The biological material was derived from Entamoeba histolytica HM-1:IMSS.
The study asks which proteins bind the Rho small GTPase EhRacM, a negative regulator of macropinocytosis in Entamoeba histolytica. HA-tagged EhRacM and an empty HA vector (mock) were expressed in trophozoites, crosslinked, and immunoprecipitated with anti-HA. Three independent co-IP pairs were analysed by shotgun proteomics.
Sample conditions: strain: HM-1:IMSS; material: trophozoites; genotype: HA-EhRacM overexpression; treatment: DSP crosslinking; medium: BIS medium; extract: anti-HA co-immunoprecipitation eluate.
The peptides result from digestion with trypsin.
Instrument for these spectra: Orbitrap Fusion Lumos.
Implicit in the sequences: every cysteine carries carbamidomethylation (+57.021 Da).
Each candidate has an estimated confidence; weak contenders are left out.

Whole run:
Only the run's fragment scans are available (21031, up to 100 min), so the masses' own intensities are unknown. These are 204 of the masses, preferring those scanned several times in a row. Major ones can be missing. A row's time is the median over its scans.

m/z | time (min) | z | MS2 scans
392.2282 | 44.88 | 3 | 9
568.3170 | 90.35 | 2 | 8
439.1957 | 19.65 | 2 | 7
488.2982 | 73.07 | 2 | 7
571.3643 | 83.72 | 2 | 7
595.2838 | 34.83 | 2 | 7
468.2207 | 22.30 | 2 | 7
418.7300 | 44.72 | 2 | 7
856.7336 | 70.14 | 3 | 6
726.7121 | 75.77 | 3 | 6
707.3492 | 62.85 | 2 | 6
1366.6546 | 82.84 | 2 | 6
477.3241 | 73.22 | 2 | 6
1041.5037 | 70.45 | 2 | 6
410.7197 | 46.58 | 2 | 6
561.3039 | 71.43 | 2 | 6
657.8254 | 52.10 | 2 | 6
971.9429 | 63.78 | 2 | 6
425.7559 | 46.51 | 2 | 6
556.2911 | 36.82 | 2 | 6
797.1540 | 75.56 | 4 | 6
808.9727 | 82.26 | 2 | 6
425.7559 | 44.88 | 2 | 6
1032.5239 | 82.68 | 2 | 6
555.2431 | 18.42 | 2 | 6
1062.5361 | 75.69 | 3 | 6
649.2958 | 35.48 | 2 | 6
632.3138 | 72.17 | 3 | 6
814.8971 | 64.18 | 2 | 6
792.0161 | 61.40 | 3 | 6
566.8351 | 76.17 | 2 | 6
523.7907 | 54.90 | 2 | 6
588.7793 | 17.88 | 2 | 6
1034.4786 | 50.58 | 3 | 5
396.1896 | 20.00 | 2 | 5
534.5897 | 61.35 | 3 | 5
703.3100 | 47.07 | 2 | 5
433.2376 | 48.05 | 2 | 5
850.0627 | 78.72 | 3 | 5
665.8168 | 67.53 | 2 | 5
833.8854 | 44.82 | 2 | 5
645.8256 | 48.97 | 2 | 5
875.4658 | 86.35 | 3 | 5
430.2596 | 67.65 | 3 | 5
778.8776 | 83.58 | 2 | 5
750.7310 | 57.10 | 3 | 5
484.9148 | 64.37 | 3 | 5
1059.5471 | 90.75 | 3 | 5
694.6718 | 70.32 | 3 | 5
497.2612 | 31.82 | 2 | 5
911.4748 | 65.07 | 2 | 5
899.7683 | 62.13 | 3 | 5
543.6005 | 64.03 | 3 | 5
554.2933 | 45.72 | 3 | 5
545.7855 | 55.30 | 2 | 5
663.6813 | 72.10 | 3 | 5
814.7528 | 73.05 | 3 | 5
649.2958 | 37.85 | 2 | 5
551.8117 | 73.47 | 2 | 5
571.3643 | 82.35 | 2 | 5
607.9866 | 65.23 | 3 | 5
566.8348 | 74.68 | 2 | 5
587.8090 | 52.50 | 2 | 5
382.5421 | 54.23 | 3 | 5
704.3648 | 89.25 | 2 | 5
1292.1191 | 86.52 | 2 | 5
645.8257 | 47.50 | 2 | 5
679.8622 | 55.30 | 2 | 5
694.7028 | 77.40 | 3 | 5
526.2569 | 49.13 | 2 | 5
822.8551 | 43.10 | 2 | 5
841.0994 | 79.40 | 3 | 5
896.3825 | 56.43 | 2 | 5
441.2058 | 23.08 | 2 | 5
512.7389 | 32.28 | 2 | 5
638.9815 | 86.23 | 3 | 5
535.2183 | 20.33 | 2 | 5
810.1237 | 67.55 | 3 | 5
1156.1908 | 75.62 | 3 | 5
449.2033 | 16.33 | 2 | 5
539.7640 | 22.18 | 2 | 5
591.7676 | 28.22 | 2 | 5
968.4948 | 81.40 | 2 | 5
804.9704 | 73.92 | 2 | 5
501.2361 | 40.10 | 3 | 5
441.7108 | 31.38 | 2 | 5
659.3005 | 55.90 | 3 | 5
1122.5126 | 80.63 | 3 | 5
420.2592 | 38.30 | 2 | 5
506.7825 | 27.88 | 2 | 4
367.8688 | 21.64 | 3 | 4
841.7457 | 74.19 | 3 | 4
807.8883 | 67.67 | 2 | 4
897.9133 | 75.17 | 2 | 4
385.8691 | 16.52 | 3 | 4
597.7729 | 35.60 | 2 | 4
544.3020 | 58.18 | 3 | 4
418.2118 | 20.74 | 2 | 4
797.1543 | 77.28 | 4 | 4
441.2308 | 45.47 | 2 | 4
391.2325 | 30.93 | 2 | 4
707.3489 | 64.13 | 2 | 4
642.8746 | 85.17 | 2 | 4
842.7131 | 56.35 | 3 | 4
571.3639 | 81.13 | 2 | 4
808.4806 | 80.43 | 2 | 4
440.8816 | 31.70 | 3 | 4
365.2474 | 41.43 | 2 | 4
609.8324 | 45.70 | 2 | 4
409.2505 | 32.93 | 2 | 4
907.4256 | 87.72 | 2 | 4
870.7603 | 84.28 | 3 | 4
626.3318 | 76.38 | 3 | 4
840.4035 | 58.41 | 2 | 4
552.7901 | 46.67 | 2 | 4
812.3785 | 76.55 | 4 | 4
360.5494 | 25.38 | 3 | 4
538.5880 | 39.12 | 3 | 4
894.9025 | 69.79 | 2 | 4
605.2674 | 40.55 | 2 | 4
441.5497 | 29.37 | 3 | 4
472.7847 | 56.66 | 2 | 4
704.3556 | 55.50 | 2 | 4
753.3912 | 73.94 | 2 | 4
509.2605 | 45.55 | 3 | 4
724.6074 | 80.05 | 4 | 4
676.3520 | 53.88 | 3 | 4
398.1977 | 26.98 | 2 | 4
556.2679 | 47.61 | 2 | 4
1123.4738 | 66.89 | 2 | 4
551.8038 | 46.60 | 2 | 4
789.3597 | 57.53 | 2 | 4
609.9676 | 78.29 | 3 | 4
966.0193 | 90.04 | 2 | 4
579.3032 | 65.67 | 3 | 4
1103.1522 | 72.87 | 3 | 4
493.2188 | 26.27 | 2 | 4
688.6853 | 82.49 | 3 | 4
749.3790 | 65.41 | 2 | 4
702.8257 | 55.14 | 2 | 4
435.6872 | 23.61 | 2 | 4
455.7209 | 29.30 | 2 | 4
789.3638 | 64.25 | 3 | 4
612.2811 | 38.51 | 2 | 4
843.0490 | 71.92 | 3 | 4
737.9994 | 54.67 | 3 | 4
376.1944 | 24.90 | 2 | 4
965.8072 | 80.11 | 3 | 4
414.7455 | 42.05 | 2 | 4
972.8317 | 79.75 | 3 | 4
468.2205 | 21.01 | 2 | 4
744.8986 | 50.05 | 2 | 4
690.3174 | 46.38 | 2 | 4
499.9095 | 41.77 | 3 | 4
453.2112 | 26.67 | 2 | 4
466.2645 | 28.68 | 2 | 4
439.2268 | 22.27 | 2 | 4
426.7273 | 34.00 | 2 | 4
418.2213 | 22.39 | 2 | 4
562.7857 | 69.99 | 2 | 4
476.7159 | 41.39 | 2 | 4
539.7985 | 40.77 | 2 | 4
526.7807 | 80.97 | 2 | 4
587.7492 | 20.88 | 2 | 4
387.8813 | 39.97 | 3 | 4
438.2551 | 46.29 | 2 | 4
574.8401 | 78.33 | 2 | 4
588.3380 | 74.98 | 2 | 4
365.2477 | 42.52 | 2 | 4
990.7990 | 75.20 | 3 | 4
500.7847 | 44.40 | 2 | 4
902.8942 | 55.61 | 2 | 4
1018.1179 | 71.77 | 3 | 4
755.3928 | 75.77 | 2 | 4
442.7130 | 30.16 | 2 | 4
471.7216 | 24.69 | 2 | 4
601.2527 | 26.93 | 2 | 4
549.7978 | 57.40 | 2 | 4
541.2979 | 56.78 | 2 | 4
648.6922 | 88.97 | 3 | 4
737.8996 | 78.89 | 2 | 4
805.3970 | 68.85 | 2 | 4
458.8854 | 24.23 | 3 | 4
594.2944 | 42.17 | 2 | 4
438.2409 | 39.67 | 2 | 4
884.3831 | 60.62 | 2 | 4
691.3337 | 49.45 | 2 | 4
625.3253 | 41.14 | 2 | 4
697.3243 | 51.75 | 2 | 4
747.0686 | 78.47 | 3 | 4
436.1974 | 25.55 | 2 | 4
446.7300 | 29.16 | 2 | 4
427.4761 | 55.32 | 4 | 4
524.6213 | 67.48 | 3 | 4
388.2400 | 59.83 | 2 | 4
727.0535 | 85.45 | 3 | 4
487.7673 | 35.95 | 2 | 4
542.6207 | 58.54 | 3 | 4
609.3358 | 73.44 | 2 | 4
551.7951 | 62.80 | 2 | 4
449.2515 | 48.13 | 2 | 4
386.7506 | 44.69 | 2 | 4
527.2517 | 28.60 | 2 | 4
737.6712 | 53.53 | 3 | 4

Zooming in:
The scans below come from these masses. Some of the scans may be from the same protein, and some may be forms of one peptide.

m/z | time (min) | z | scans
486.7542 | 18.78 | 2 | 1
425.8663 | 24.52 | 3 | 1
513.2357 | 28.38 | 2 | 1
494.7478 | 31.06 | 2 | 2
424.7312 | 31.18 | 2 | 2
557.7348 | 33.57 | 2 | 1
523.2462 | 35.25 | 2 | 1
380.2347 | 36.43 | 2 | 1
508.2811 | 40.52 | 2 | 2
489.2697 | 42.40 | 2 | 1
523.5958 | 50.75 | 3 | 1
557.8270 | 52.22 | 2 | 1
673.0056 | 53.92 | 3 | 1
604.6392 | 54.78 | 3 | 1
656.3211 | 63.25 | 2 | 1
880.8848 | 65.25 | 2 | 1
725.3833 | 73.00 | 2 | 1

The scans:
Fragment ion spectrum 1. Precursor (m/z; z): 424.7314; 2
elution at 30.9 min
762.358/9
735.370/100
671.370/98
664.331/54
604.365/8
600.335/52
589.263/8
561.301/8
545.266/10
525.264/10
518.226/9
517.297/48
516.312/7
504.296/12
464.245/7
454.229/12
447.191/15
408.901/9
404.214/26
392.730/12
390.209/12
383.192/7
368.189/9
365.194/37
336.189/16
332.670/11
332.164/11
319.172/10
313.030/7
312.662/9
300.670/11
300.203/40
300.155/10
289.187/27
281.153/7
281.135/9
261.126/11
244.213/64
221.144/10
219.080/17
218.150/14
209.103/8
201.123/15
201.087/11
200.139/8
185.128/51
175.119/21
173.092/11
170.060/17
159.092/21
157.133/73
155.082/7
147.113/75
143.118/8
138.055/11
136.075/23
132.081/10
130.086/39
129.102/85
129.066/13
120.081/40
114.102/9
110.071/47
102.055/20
Fragment annotation: 147.113 = y1 +K; 218.150 = y2 +A; 289.187 = y3 +A; 404.214 = y4 +D; 517.297 = y5 +L; 664.331 = y6 +M[Oxidation]; 332.670 = y6++; 735.370 = y7 +A; 368.189 = y7++; 185.128 = b2 +IA; 332.164 = b3 +M[Oxidation]; 129.102 = y1-H2O; 130.086 = y1-NH3; 200.139 = y2-H2O; 201.123 = y2-NH3; 600.335 = y6-CH4SO; 300.670 = y6-CH4SO++; 671.370 = y7-CH4SO; 336.189 = y7-CH4SO++; 157.133 = a2; 392.730 = prec-CH4SO++; 300.155 = internal LDA; 447.191 = internal AM[Oxidation]LD
Sequences that fit: {"IAM[Oxidation]LDAAK": 0.99}

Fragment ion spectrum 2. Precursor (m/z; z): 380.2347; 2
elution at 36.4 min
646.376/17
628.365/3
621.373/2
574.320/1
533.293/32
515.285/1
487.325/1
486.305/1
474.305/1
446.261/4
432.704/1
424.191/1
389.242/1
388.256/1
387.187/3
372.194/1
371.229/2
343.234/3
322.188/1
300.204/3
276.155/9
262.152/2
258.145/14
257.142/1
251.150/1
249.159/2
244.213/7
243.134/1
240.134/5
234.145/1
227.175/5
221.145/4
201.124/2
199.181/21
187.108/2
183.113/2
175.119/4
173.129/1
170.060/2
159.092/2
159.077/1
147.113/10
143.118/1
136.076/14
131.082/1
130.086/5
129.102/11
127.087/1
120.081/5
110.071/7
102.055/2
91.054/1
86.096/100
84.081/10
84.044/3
Fragment annotation: 147.113 = y1 +K; 276.155 = y2 +E; 389.242 = y3 +I; 446.261 = y4 +G; 533.293 = y5 +S; 646.376 = y6 +L; 227.175 = b2 +IL; 371.229 = b4 +SG; 129.102 = y1-H2O; 130.086 = y1-NH3; 258.145 = y2-H2O; 515.285 = y5-H2O; 628.365 = y6-H2O; 199.181 = a2; 343.234 = a4; 173.129 = internal LS-CO; 183.113 = internal LS-H2O; 201.124 = internal LS; 243.134 = internal IE; 387.187 = internal SGIE; 84.044 = imm(E-H2O); 84.081 = imm(K-NH3); 86.096 = imm(L/I); 102.055 = imm(E)
Sequences that fit: {"ILSGIEK": 0.95}

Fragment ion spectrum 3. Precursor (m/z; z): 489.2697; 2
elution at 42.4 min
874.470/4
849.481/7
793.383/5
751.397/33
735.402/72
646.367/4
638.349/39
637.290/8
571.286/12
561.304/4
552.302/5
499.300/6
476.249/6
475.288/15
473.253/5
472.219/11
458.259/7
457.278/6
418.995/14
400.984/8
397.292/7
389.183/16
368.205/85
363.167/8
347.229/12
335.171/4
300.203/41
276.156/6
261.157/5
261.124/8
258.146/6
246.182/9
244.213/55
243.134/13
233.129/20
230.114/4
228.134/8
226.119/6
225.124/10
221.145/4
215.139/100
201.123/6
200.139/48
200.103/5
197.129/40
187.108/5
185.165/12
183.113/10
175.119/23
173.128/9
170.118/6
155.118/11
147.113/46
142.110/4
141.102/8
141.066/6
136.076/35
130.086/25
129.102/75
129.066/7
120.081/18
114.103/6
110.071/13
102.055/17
Fragment annotation: 147.113 = y1 +K; 246.182 = y2 +V; 347.229 = y3 +T; 475.288 = y4 +Q; 638.349 = y5 +Y; 735.402 = y6 +P; 368.205 = y6++; 243.134 = b2 +EL; 129.102 = y1-H2O; 130.086 = y1-NH3; 457.278 = y4-H2O; 458.259 = y4-NH3; 225.124 = b2-H2O; 102.055 = a1; 215.139 = a2; 173.128 = internal TV-CO; 183.113 = internal TV-H2O; 201.123 = internal TV; 230.114 = internal QT; 233.129 = internal PY-CO; 261.124 = internal PY; 389.183 = internal PYQ; 136.076 = imm(Y)
Sequences that fit: {"ELPYQTVK": 0.99}

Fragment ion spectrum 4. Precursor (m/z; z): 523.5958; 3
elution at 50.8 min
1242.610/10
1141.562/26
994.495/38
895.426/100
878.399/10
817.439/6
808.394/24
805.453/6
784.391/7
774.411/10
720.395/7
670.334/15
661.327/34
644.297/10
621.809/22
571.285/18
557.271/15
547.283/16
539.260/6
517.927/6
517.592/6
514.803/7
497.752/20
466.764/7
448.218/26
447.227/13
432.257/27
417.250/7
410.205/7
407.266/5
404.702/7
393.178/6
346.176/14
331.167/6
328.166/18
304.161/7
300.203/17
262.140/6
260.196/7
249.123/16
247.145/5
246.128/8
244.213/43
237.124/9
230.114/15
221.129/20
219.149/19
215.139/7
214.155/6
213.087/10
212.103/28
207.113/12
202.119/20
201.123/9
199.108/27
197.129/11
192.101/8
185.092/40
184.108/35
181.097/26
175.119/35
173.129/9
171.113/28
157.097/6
Fragment annotation: 175.119 = y1 +R; 304.161 = y2 +E; 432.257 = y3 +K; 547.283 = y4 +D; 661.327 = y5 +N; 331.167 = y5++; 808.394 = y6 +F; 404.702 = y6++; 895.426 = y7 +S; 448.218 = y7++; 994.495 = y8 +V; 497.752 = y8++; 1141.562 = y9 +F; 571.285 = y9++; 1242.610 = y10 +T; 621.809 = y10++; 670.334 = y11++ +P; 447.227 = y11+++; 230.114 = b2 +QT; 644.297 = y5-NH3; 878.399 = y7-NH3; 212.103 = b2-H2O; 213.087 = b2-NH3; 410.205 = b4-H2O; 557.271 = b5-H2O; 202.119 = a2; 517.592 = prec-H2O+++; 171.113 = internal TP-CO; 181.097 = internal TP-H2O; 199.108 = internal TP; 219.149 = internal FV-CO; 221.129 = internal TF-CO; 247.145 = internal FV; 249.123 = internal TF; 328.166 = internal PTF-H2O; 346.176 = internal PTF; 517.927 = prec-H2O+++ iso1
Sequences that fit: {"QTPTFVSFNDKER": 0.99}

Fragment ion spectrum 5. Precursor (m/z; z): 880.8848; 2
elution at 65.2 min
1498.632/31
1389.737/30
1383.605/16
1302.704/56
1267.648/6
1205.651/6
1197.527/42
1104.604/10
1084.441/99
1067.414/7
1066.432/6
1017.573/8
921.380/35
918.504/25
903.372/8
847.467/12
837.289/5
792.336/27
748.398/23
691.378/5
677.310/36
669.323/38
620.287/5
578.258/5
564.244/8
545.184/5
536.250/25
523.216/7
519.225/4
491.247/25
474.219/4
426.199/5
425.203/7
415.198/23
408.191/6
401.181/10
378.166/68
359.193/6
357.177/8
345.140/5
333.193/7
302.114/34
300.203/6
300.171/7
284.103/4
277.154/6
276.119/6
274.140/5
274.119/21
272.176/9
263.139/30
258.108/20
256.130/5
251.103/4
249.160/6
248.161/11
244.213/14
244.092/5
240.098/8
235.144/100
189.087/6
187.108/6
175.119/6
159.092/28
Fragment annotation: 248.161 = y2 +TK; 491.247 = y4 +NE; 620.287 = y5 +E; 677.310 = y6 +G; 792.336 = y7 +D; 921.380 = y8 +E; 1197.527 = y10 +LY; 1383.605 = y11 +W; 1498.632 = y12 +D; 263.139 = b2 +YV; 378.166 = b3 +D; 564.244 = b4 +W; 359.193 = y3-H2O; 474.219 = y4-NH3; 903.372 = y8-H2O; 1067.414 = y9-NH3; 235.144 = a2; 536.250 = a4; 244.092 = internal EN; 249.160 = internal LY-CO; 272.176 = internal WL-CO; 274.119 = internal DW-CO; 277.154 = internal LY; 300.171 = internal WL; 302.114 = internal DW; 345.140 = internal NET; 401.181 = internal VDW; 415.198 = internal DWL; 578.258 = internal DWLY; 159.092 = imm(W)
Sequences that fit: {"YVDWLYEDGENETK": 0.99}

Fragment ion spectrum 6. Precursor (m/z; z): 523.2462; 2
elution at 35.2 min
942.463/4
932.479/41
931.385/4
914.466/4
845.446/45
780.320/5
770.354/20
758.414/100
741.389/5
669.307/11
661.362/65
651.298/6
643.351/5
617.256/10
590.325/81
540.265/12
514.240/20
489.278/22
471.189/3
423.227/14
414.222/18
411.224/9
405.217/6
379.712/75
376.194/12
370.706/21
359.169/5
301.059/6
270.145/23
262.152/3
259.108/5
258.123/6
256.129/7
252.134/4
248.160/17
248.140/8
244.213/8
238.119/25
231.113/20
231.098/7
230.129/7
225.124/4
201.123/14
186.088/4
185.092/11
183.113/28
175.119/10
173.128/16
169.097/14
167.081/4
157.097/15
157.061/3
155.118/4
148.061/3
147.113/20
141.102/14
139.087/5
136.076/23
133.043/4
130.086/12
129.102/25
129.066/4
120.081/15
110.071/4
Fragment annotation: 147.113 = y1 +K; 248.160 = y2 +T; 411.224 = y3 +Y; 540.265 = y4 +E; 669.307 = y5 +E; 770.354 = y6 +T; 129.102 = y1-H2O; 130.086 = y1-NH3; 651.298 = y5-H2O; 258.123 = b2-H2O; 259.108 = b2-NH3; 359.169 = b3-H2O; 617.256 = b5-H2O; 780.320 = b6-H2O; 248.140 = a2; 514.240 = prec-H2O++; 120.081 = imm(F); 136.076 = imm(Y)
Sequences that fit: {"QFTEEYTK": 0.99}

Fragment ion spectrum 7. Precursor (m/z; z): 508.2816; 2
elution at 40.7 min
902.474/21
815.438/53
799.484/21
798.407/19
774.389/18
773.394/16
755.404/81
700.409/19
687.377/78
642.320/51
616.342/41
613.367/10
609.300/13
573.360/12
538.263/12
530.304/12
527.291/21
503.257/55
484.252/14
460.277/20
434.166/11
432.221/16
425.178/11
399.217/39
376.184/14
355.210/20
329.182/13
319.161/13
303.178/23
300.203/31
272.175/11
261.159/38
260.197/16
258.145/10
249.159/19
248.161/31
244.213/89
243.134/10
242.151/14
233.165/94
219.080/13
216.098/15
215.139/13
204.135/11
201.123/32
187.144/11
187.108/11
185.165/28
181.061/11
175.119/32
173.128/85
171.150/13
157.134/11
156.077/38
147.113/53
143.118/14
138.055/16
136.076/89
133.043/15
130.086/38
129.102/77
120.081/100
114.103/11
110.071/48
Fragment annotation: 147.113 = y1 +K; 355.210 = y3 +HA; 527.291 = y5 +TA; 642.320 = y6 +D; 755.404 = y7 +I; 902.474 = y8 +F; 261.159 = b2 +LF; 798.407 = b7; 129.102 = y1-H2O; 130.086 = y1-NH3; 201.123 = y2-NH3; 233.165 = a2; 376.184 = internal FID; 425.178 = internal DTAH; 110.071 = imm(H); 120.081 = imm(F)
Sequences that fit: {"LFIDTAHAK": 0.95}
Probable co-eluting peptide: SLQAIAEQR, charge 2, m/z 508.28; its peaks: 175.119 = y1; 303.178 = y2; 329.182 = b3; 432.221 = y3; 503.257 = y4; 616.342 = y5; 687.377 = y6; 815.438 = y7

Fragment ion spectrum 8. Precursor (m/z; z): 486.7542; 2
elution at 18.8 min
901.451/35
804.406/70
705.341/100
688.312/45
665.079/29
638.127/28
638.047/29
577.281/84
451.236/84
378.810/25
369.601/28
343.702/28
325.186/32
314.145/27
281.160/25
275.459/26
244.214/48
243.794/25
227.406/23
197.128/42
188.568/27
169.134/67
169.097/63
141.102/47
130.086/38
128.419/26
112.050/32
Fragment annotation: 577.281 = y5; 705.341 = y6 +Q; 804.406 = y7 +V; 901.451 = y8 +P; 451.236 = y8++; 169.097 = b2 +AP; 130.086 = y1-NH3; 688.312 = y6-NH3; 141.102 = a2; 169.134 = internal PV-CO; 197.128 = internal PV; 325.186 = internal PVQ
Sequences that fit: {"APVQAETEK": 0.99}

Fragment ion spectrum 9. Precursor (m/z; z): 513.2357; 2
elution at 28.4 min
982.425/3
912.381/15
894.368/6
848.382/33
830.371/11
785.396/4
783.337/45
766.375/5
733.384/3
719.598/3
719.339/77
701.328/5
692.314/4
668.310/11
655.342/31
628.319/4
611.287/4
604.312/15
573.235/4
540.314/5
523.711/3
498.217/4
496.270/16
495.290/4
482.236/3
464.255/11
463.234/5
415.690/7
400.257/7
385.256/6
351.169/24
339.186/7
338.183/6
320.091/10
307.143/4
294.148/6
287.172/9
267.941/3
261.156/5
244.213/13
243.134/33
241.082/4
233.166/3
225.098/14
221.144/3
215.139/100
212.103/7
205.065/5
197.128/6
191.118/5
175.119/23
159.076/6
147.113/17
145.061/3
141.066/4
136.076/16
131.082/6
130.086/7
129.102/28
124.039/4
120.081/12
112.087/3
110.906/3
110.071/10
Fragment annotation: 147.113 = y1 +K; 294.148 = y2 +M[Oxidation]; 351.169 = y3 +G; 464.255 = y4 +I; 611.287 = y5 +M[Oxidation]; 668.310 = y6 +G; 783.337 = y7 +D; 912.381 = y8 +E; 243.134 = b2 +LE; 129.102 = y1-H2O; 130.086 = y1-NH3; 287.172 = y3-CH4SO; 400.257 = y4-CH4SO; 604.312 = y6-CH4SO; 719.339 = y7-CH4SO; 848.382 = y8-CH4SO; 894.368 = y8-H2O; 498.217 = b5-CH4SO; 215.139 = a2; 320.091 = internal DGM[Oxidation]
Sequences that fit: {"LEDGM[Oxidation]IGM[Oxidation]K": 0.99}

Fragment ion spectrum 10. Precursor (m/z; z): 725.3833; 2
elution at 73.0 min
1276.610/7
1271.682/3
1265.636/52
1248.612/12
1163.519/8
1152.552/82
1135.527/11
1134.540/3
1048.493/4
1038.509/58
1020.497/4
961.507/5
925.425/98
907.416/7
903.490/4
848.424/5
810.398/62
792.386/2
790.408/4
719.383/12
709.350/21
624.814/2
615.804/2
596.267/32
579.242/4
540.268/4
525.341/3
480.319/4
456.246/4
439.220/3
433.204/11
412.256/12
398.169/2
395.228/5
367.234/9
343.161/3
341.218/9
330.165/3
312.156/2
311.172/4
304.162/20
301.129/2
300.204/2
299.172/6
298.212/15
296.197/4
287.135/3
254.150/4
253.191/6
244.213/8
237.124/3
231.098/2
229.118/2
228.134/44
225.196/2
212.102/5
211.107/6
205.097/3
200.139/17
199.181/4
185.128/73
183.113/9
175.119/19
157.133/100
Fragment annotation: 175.119 = y1 +R; 304.162 = y2 +E; 433.204 = y3 +E; 596.267 = y4 +Y; 709.350 = y5 +L; 810.398 = y6 +T; 925.425 = y7 +D; 1038.509 = y8 +L; 1152.552 = y9 +N; 1265.636 = y10 +L; 185.128 = b2 +AI; 298.212 = b3 +L; 412.256 = b4 +N; 525.341 = b5 +L; 287.135 = y2-NH3; 579.242 = y4-NH3; 792.386 = y6-H2O; 907.416 = y7-H2O; 1020.497 = y8-H2O; 1134.540 = y9-H2O; 1135.527 = y9-NH3; 1248.612 = y10-NH3; 624.814 = y10-NH3++; 395.228 = b4-NH3; 157.133 = a2; 200.139 = internal LN-CO; 228.134 = internal LN; 229.118 = internal LD; 312.156 = internal LDT-H2O; 330.165 = internal LDT; 341.218 = internal ILN; 343.161 = internal NLD; 456.246 = internal LNLD
Sequences that fit: {"AILNLDTLYEER": 0.99}
Probable co-eluting peptide: KVYGDNIIPNVIEPSFGVGR, charge 3, m/z 725.39; its peaks: 719.383 = y7; 790.408 = b7; 848.424 = y8; 903.490 = b8; 961.507 = y9

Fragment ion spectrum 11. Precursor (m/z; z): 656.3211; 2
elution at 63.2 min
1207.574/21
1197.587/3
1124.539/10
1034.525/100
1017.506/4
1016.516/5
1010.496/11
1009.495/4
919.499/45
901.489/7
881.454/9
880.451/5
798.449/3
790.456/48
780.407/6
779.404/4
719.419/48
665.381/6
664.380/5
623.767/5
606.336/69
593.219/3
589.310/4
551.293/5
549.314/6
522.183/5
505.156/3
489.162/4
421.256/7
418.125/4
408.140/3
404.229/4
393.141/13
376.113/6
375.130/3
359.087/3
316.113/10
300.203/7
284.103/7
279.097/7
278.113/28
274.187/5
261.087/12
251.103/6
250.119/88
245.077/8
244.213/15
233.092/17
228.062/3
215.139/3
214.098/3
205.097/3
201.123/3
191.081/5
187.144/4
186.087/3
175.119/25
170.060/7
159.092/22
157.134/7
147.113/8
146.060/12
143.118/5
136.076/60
Fragment annotation: 175.119 = y1 +R; 274.187 = y2 +V; 421.256 = y3 +F; 549.314 = y4 +Q; 606.336 = y5 +G; 719.419 = y6 +L; 790.456 = y7 +A; 919.499 = y8 +E; 1034.525 = y9 +D; 1197.587 = y10 +Y; 278.113 = b2 +NY; 393.141 = b3 +D; 522.183 = b4 +E; 593.219 = b5 +A; 404.229 = y3-NH3; 589.310 = y5-NH3; 901.489 = y8-H2O; 1016.516 = y9-H2O; 1017.506 = y9-NH3; 261.087 = b2-NH3; 375.130 = b3-H2O; 376.113 = b3-NH3; 505.156 = b4-NH3; 250.119 = a2; 186.087 = internal GQ; 245.077 = internal DE; 251.103 = internal YD-CO; 279.097 = internal YD; 316.113 = internal DEA; 408.140 = internal YDE; 136.076 = imm(Y)
Sequences that fit: {"NYDEALGQFVR": 0.99}

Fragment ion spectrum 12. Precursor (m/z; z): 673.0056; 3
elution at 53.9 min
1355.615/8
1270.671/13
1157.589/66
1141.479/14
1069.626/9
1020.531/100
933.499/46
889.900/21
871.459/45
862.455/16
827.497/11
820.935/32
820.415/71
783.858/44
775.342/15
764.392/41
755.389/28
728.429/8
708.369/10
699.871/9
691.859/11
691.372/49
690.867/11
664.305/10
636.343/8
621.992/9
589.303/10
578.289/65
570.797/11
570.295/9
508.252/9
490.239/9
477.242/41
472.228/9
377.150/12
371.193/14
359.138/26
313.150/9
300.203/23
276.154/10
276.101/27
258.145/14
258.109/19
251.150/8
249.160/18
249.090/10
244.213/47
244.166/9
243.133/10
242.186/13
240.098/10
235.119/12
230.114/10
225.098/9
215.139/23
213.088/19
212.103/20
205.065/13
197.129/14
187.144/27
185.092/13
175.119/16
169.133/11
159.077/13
Fragment annotation: 175.119 = y1 +R; 477.242 = y5; 578.289 = y6 +T; 691.372 = y7 +I; 820.415 = y8 +E; 933.499 = y9 +I; 1020.531 = y10 +S; 1157.589 = y11 +H; 1270.671 = y12 +I; 699.871 = y13++ +Q; 764.392 = y14++ +E; 820.935 = y15++ +I; 871.459 = y16++ +T; 276.101 = b3 +AGM[Oxidation]; 377.150 = b4 +T; 570.295 = y11-H2O++; 690.867 = y13-H2O++; 755.389 = y14-H2O++; 862.455 = y16-H2O++; 212.103 = b3-CH4SO; 313.150 = b4-CH4SO; 359.138 = b4-H2O; 472.228 = b5-H2O; 159.077 = internal TG; 187.144 = internal TI-CO; 197.129 = internal TI-H2O; 205.065 = internal GM[Oxidation]; 215.139 = internal TI; 225.098 = internal HS; 230.114 = internal EQ-CO; 240.098 = internal EQ-H2O; 243.133 = internal IE; 249.090 = internal M[Oxidation]T; 251.150 = internal IH; 258.109 = internal EQ; 371.193 = internal IEQ; 508.252 = internal EQIH; 570.797 = y11-H2O++ iso1
Sequences that fit: {"AGM[Oxidation]TIEQIHSIEITGSGTR": 0.99}

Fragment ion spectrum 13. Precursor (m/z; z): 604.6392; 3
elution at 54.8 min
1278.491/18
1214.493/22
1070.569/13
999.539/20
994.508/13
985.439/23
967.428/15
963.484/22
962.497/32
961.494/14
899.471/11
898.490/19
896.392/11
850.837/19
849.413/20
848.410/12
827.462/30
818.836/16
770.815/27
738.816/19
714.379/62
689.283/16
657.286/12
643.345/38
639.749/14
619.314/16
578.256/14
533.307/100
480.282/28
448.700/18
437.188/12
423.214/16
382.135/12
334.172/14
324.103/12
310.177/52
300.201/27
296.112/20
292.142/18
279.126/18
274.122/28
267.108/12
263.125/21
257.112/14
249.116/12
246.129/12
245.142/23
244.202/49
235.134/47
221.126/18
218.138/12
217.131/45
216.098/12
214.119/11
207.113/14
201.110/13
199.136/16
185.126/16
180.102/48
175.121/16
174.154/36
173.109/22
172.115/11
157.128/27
Fragment annotation: 310.177 = y2 +YK; 480.282 = y4 +GI; 643.345 = y5 +Y; 714.379 = y6 +A; 827.462 = y7 +L; 898.490 = y8 +A; 999.539 = y9 +T; 1070.569 = y10 +A; 985.439 = b9; 896.392 = b8-H2O; 448.700 = b8-H2O++; 967.428 = b9-H2O; 334.172 = internal YGI
Sequences that fit: {"LM[Oxidation]NEHTATALAYGIYK": 0.99}

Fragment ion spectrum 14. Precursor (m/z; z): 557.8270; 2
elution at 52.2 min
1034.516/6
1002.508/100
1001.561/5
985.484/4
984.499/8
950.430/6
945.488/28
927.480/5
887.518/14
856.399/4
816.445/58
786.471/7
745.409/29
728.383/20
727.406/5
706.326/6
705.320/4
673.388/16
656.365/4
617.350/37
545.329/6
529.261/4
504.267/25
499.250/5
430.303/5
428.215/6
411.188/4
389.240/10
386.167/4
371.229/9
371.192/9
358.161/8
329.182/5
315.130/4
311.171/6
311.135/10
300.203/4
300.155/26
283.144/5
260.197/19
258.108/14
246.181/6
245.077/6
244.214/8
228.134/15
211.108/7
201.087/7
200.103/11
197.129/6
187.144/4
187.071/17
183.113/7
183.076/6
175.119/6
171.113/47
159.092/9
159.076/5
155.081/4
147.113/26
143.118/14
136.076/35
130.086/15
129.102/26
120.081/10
Fragment annotation: 147.113 = y1 +K; 246.181 = y2 +V; 430.303 = y4 +AI; 545.329 = y5 +D; 673.388 = y6 +Q; 786.471 = y7 +L; 887.518 = y8 +T; 1001.561 = y9 +N; 228.134 = b2 +LN; 329.182 = b3 +T; 129.102 = y1-H2O; 130.086 = y1-NH3; 656.365 = y6-NH3; 211.108 = b2-NH3; 311.171 = b3-H2O
Sequences that fit: {"LNTLQDAIVK": 0.99}

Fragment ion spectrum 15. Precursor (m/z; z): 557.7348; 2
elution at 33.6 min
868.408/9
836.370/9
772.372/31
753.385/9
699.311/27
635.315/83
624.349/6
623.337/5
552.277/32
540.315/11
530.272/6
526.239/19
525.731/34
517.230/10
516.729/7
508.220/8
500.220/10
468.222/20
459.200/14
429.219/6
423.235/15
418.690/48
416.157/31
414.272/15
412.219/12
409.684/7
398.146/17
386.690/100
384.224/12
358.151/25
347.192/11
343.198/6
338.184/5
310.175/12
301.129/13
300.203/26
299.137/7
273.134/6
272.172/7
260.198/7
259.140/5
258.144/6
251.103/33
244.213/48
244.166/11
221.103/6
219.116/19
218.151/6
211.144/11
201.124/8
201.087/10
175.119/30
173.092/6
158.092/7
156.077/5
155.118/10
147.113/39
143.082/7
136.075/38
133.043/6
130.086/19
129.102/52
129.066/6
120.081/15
Fragment annotation: 175.119 = y1 +R; 423.235 = y3 +FT; 552.277 = y4 +E; 699.311 = y5 +M[Oxidation]; 836.370 = y6 +H; 418.690 = y6++; 500.220 = y7++ +Y; 416.157 = b3 +DYH; 158.092 = y1-NH3; 259.140 = y2-NH3; 635.315 = y5-CH4SO; 772.372 = y6-CH4SO; 386.690 = y6-CH4SO++; 409.684 = y6-H2O++; 468.222 = y7-CH4SO++; 398.146 = b3-H2O; 251.103 = a2; 120.081 = imm(F); 136.075 = imm(Y)
Sequences that fit: {"DYHM[Oxidation]EFTR": 0.99}

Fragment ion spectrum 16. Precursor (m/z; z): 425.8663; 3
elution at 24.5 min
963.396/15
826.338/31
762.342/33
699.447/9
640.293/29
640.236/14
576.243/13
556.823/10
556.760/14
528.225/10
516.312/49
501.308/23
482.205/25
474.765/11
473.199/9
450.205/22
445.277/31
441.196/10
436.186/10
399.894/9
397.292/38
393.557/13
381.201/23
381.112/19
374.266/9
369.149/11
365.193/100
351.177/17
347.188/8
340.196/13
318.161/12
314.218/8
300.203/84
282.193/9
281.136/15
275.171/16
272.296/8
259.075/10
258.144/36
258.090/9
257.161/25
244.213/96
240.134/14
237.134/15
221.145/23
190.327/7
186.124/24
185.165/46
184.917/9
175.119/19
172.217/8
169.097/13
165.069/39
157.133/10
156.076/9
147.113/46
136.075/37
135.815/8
Fragment annotation: 147.113 = y1 +K; 436.186 = y3 +CE; 640.236 = y5 +GM[Oxidation]; 826.338 = y7 +SV; 963.396 = y8 +H; 482.205 = y8++; 347.188 = b7++; 258.144 = y2-H2O; 576.243 = y5-CH4SO; 762.342 = y7-CH4SO; 450.205 = y8-CH4SO++; 473.199 = y8-H2O++; 186.124 = a2
Sequences that fit: {"VNVHSVGM[Oxidation]CEK": 0.99}

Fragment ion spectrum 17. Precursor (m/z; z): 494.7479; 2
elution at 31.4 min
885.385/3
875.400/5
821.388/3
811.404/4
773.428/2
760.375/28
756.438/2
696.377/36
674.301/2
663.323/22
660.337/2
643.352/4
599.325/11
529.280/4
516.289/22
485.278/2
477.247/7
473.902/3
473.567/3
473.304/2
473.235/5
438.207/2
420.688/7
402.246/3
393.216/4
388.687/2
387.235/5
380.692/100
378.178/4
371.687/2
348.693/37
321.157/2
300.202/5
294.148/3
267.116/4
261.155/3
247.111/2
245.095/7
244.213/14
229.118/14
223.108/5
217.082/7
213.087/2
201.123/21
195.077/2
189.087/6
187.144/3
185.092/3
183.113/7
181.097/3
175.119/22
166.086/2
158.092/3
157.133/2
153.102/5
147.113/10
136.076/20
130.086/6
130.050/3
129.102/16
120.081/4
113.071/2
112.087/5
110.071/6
Fragment annotation: 175.119 = y1 +R; 402.246 = y3 +NL; 516.289 = y4 +N; 663.323 = y5 +M[Oxidation]; 760.375 = y6 +P; 380.692 = y6++; 875.400 = y7 +D; 438.207 = y7++; 229.118 = b2 +ID; 158.092 = y1-NH3; 599.325 = y5-CH4SO; 696.377 = y6-CH4SO; 348.693 = y6-CH4SO++; 811.404 = y7-CH4SO; 201.123 = a2; 185.092 = internal DP-CO; 213.087 = internal DP; 245.095 = internal PM[Oxidation]; 112.087 = imm(R-NH3)
Sequences that fit: {"IDPM[Oxidation]NNLR": 0.99}

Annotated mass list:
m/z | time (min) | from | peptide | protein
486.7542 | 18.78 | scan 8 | APVQAETEK | Heat shock protein 70, putative (C4M8K8)
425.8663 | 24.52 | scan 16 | VNVHSVGM[Oxidation]CEK | Heat shock protein 70, putative (C4M8K8)
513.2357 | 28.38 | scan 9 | LEDGM[Oxidation]IGM[Oxidation]K | Heat shock protein 70, putative (C4M8K8)
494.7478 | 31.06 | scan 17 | IDPM[Oxidation]NNLR | Heat shock protein 70, putative (C4M8K8)
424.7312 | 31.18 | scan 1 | IAM[Oxidation]LDAAK | Heat shock protein 70, putative (C4M8K8)
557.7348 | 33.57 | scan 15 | DYHM[Oxidation]EFTR | Heat shock protein 70, putative (C4M8K8)
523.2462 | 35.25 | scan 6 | QFTEEYTK | Heat shock protein 70, putative (C4M8K8)
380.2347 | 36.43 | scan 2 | ILSGIEK | Heat shock protein 70, putative (C4M8K8)
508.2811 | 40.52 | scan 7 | LFIDTAHAK | Heat shock protein 70, putative (C4M8K8)
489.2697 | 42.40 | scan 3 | ELPYQTVK | Heat shock protein 70, putative (C4M8K8)
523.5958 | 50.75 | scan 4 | QTPTFVSFNDKER | Heat shock protein 70, putative (C4M8K8)
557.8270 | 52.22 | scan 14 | LNTLQDAIVK | Heat shock protein 70, putative (C4M8K8)
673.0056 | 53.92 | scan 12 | AGM[Oxidation]TIEQIHSIEITGSGTR | Heat shock protein 70, putative (C4M8K8)
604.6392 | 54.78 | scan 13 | LM[Oxidation]NEHTATALAYGIYK | Heat shock protein 70, putative (C4M8K8)
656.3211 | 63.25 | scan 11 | NYDEALGQFVR | Heat shock protein 70, putative (C4M8K8)
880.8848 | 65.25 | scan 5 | YVDWLYEDGENETK | Heat shock protein 70, putative (C4M8K8)
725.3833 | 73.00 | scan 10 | AILNLDTLYEER | Heat shock protein 70, putative (C4M8K8)

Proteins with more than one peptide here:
- Scans 1, 2, 3, 4, 5, 6, 7, 8, 9, 10, 11, 12, 13, 14, 15, 16 and 17: 17 peptides of Heat shock protein 70, putative (EHI_197860, C4M8K8). These scans cover residues 35-47, 87-103, 128-135, 155-162, 171-186, 234-244, 253-260, 265-271, 284-303, 328-356, 522-530, 585-595, 613-621 and 659-672 of its 757 residues.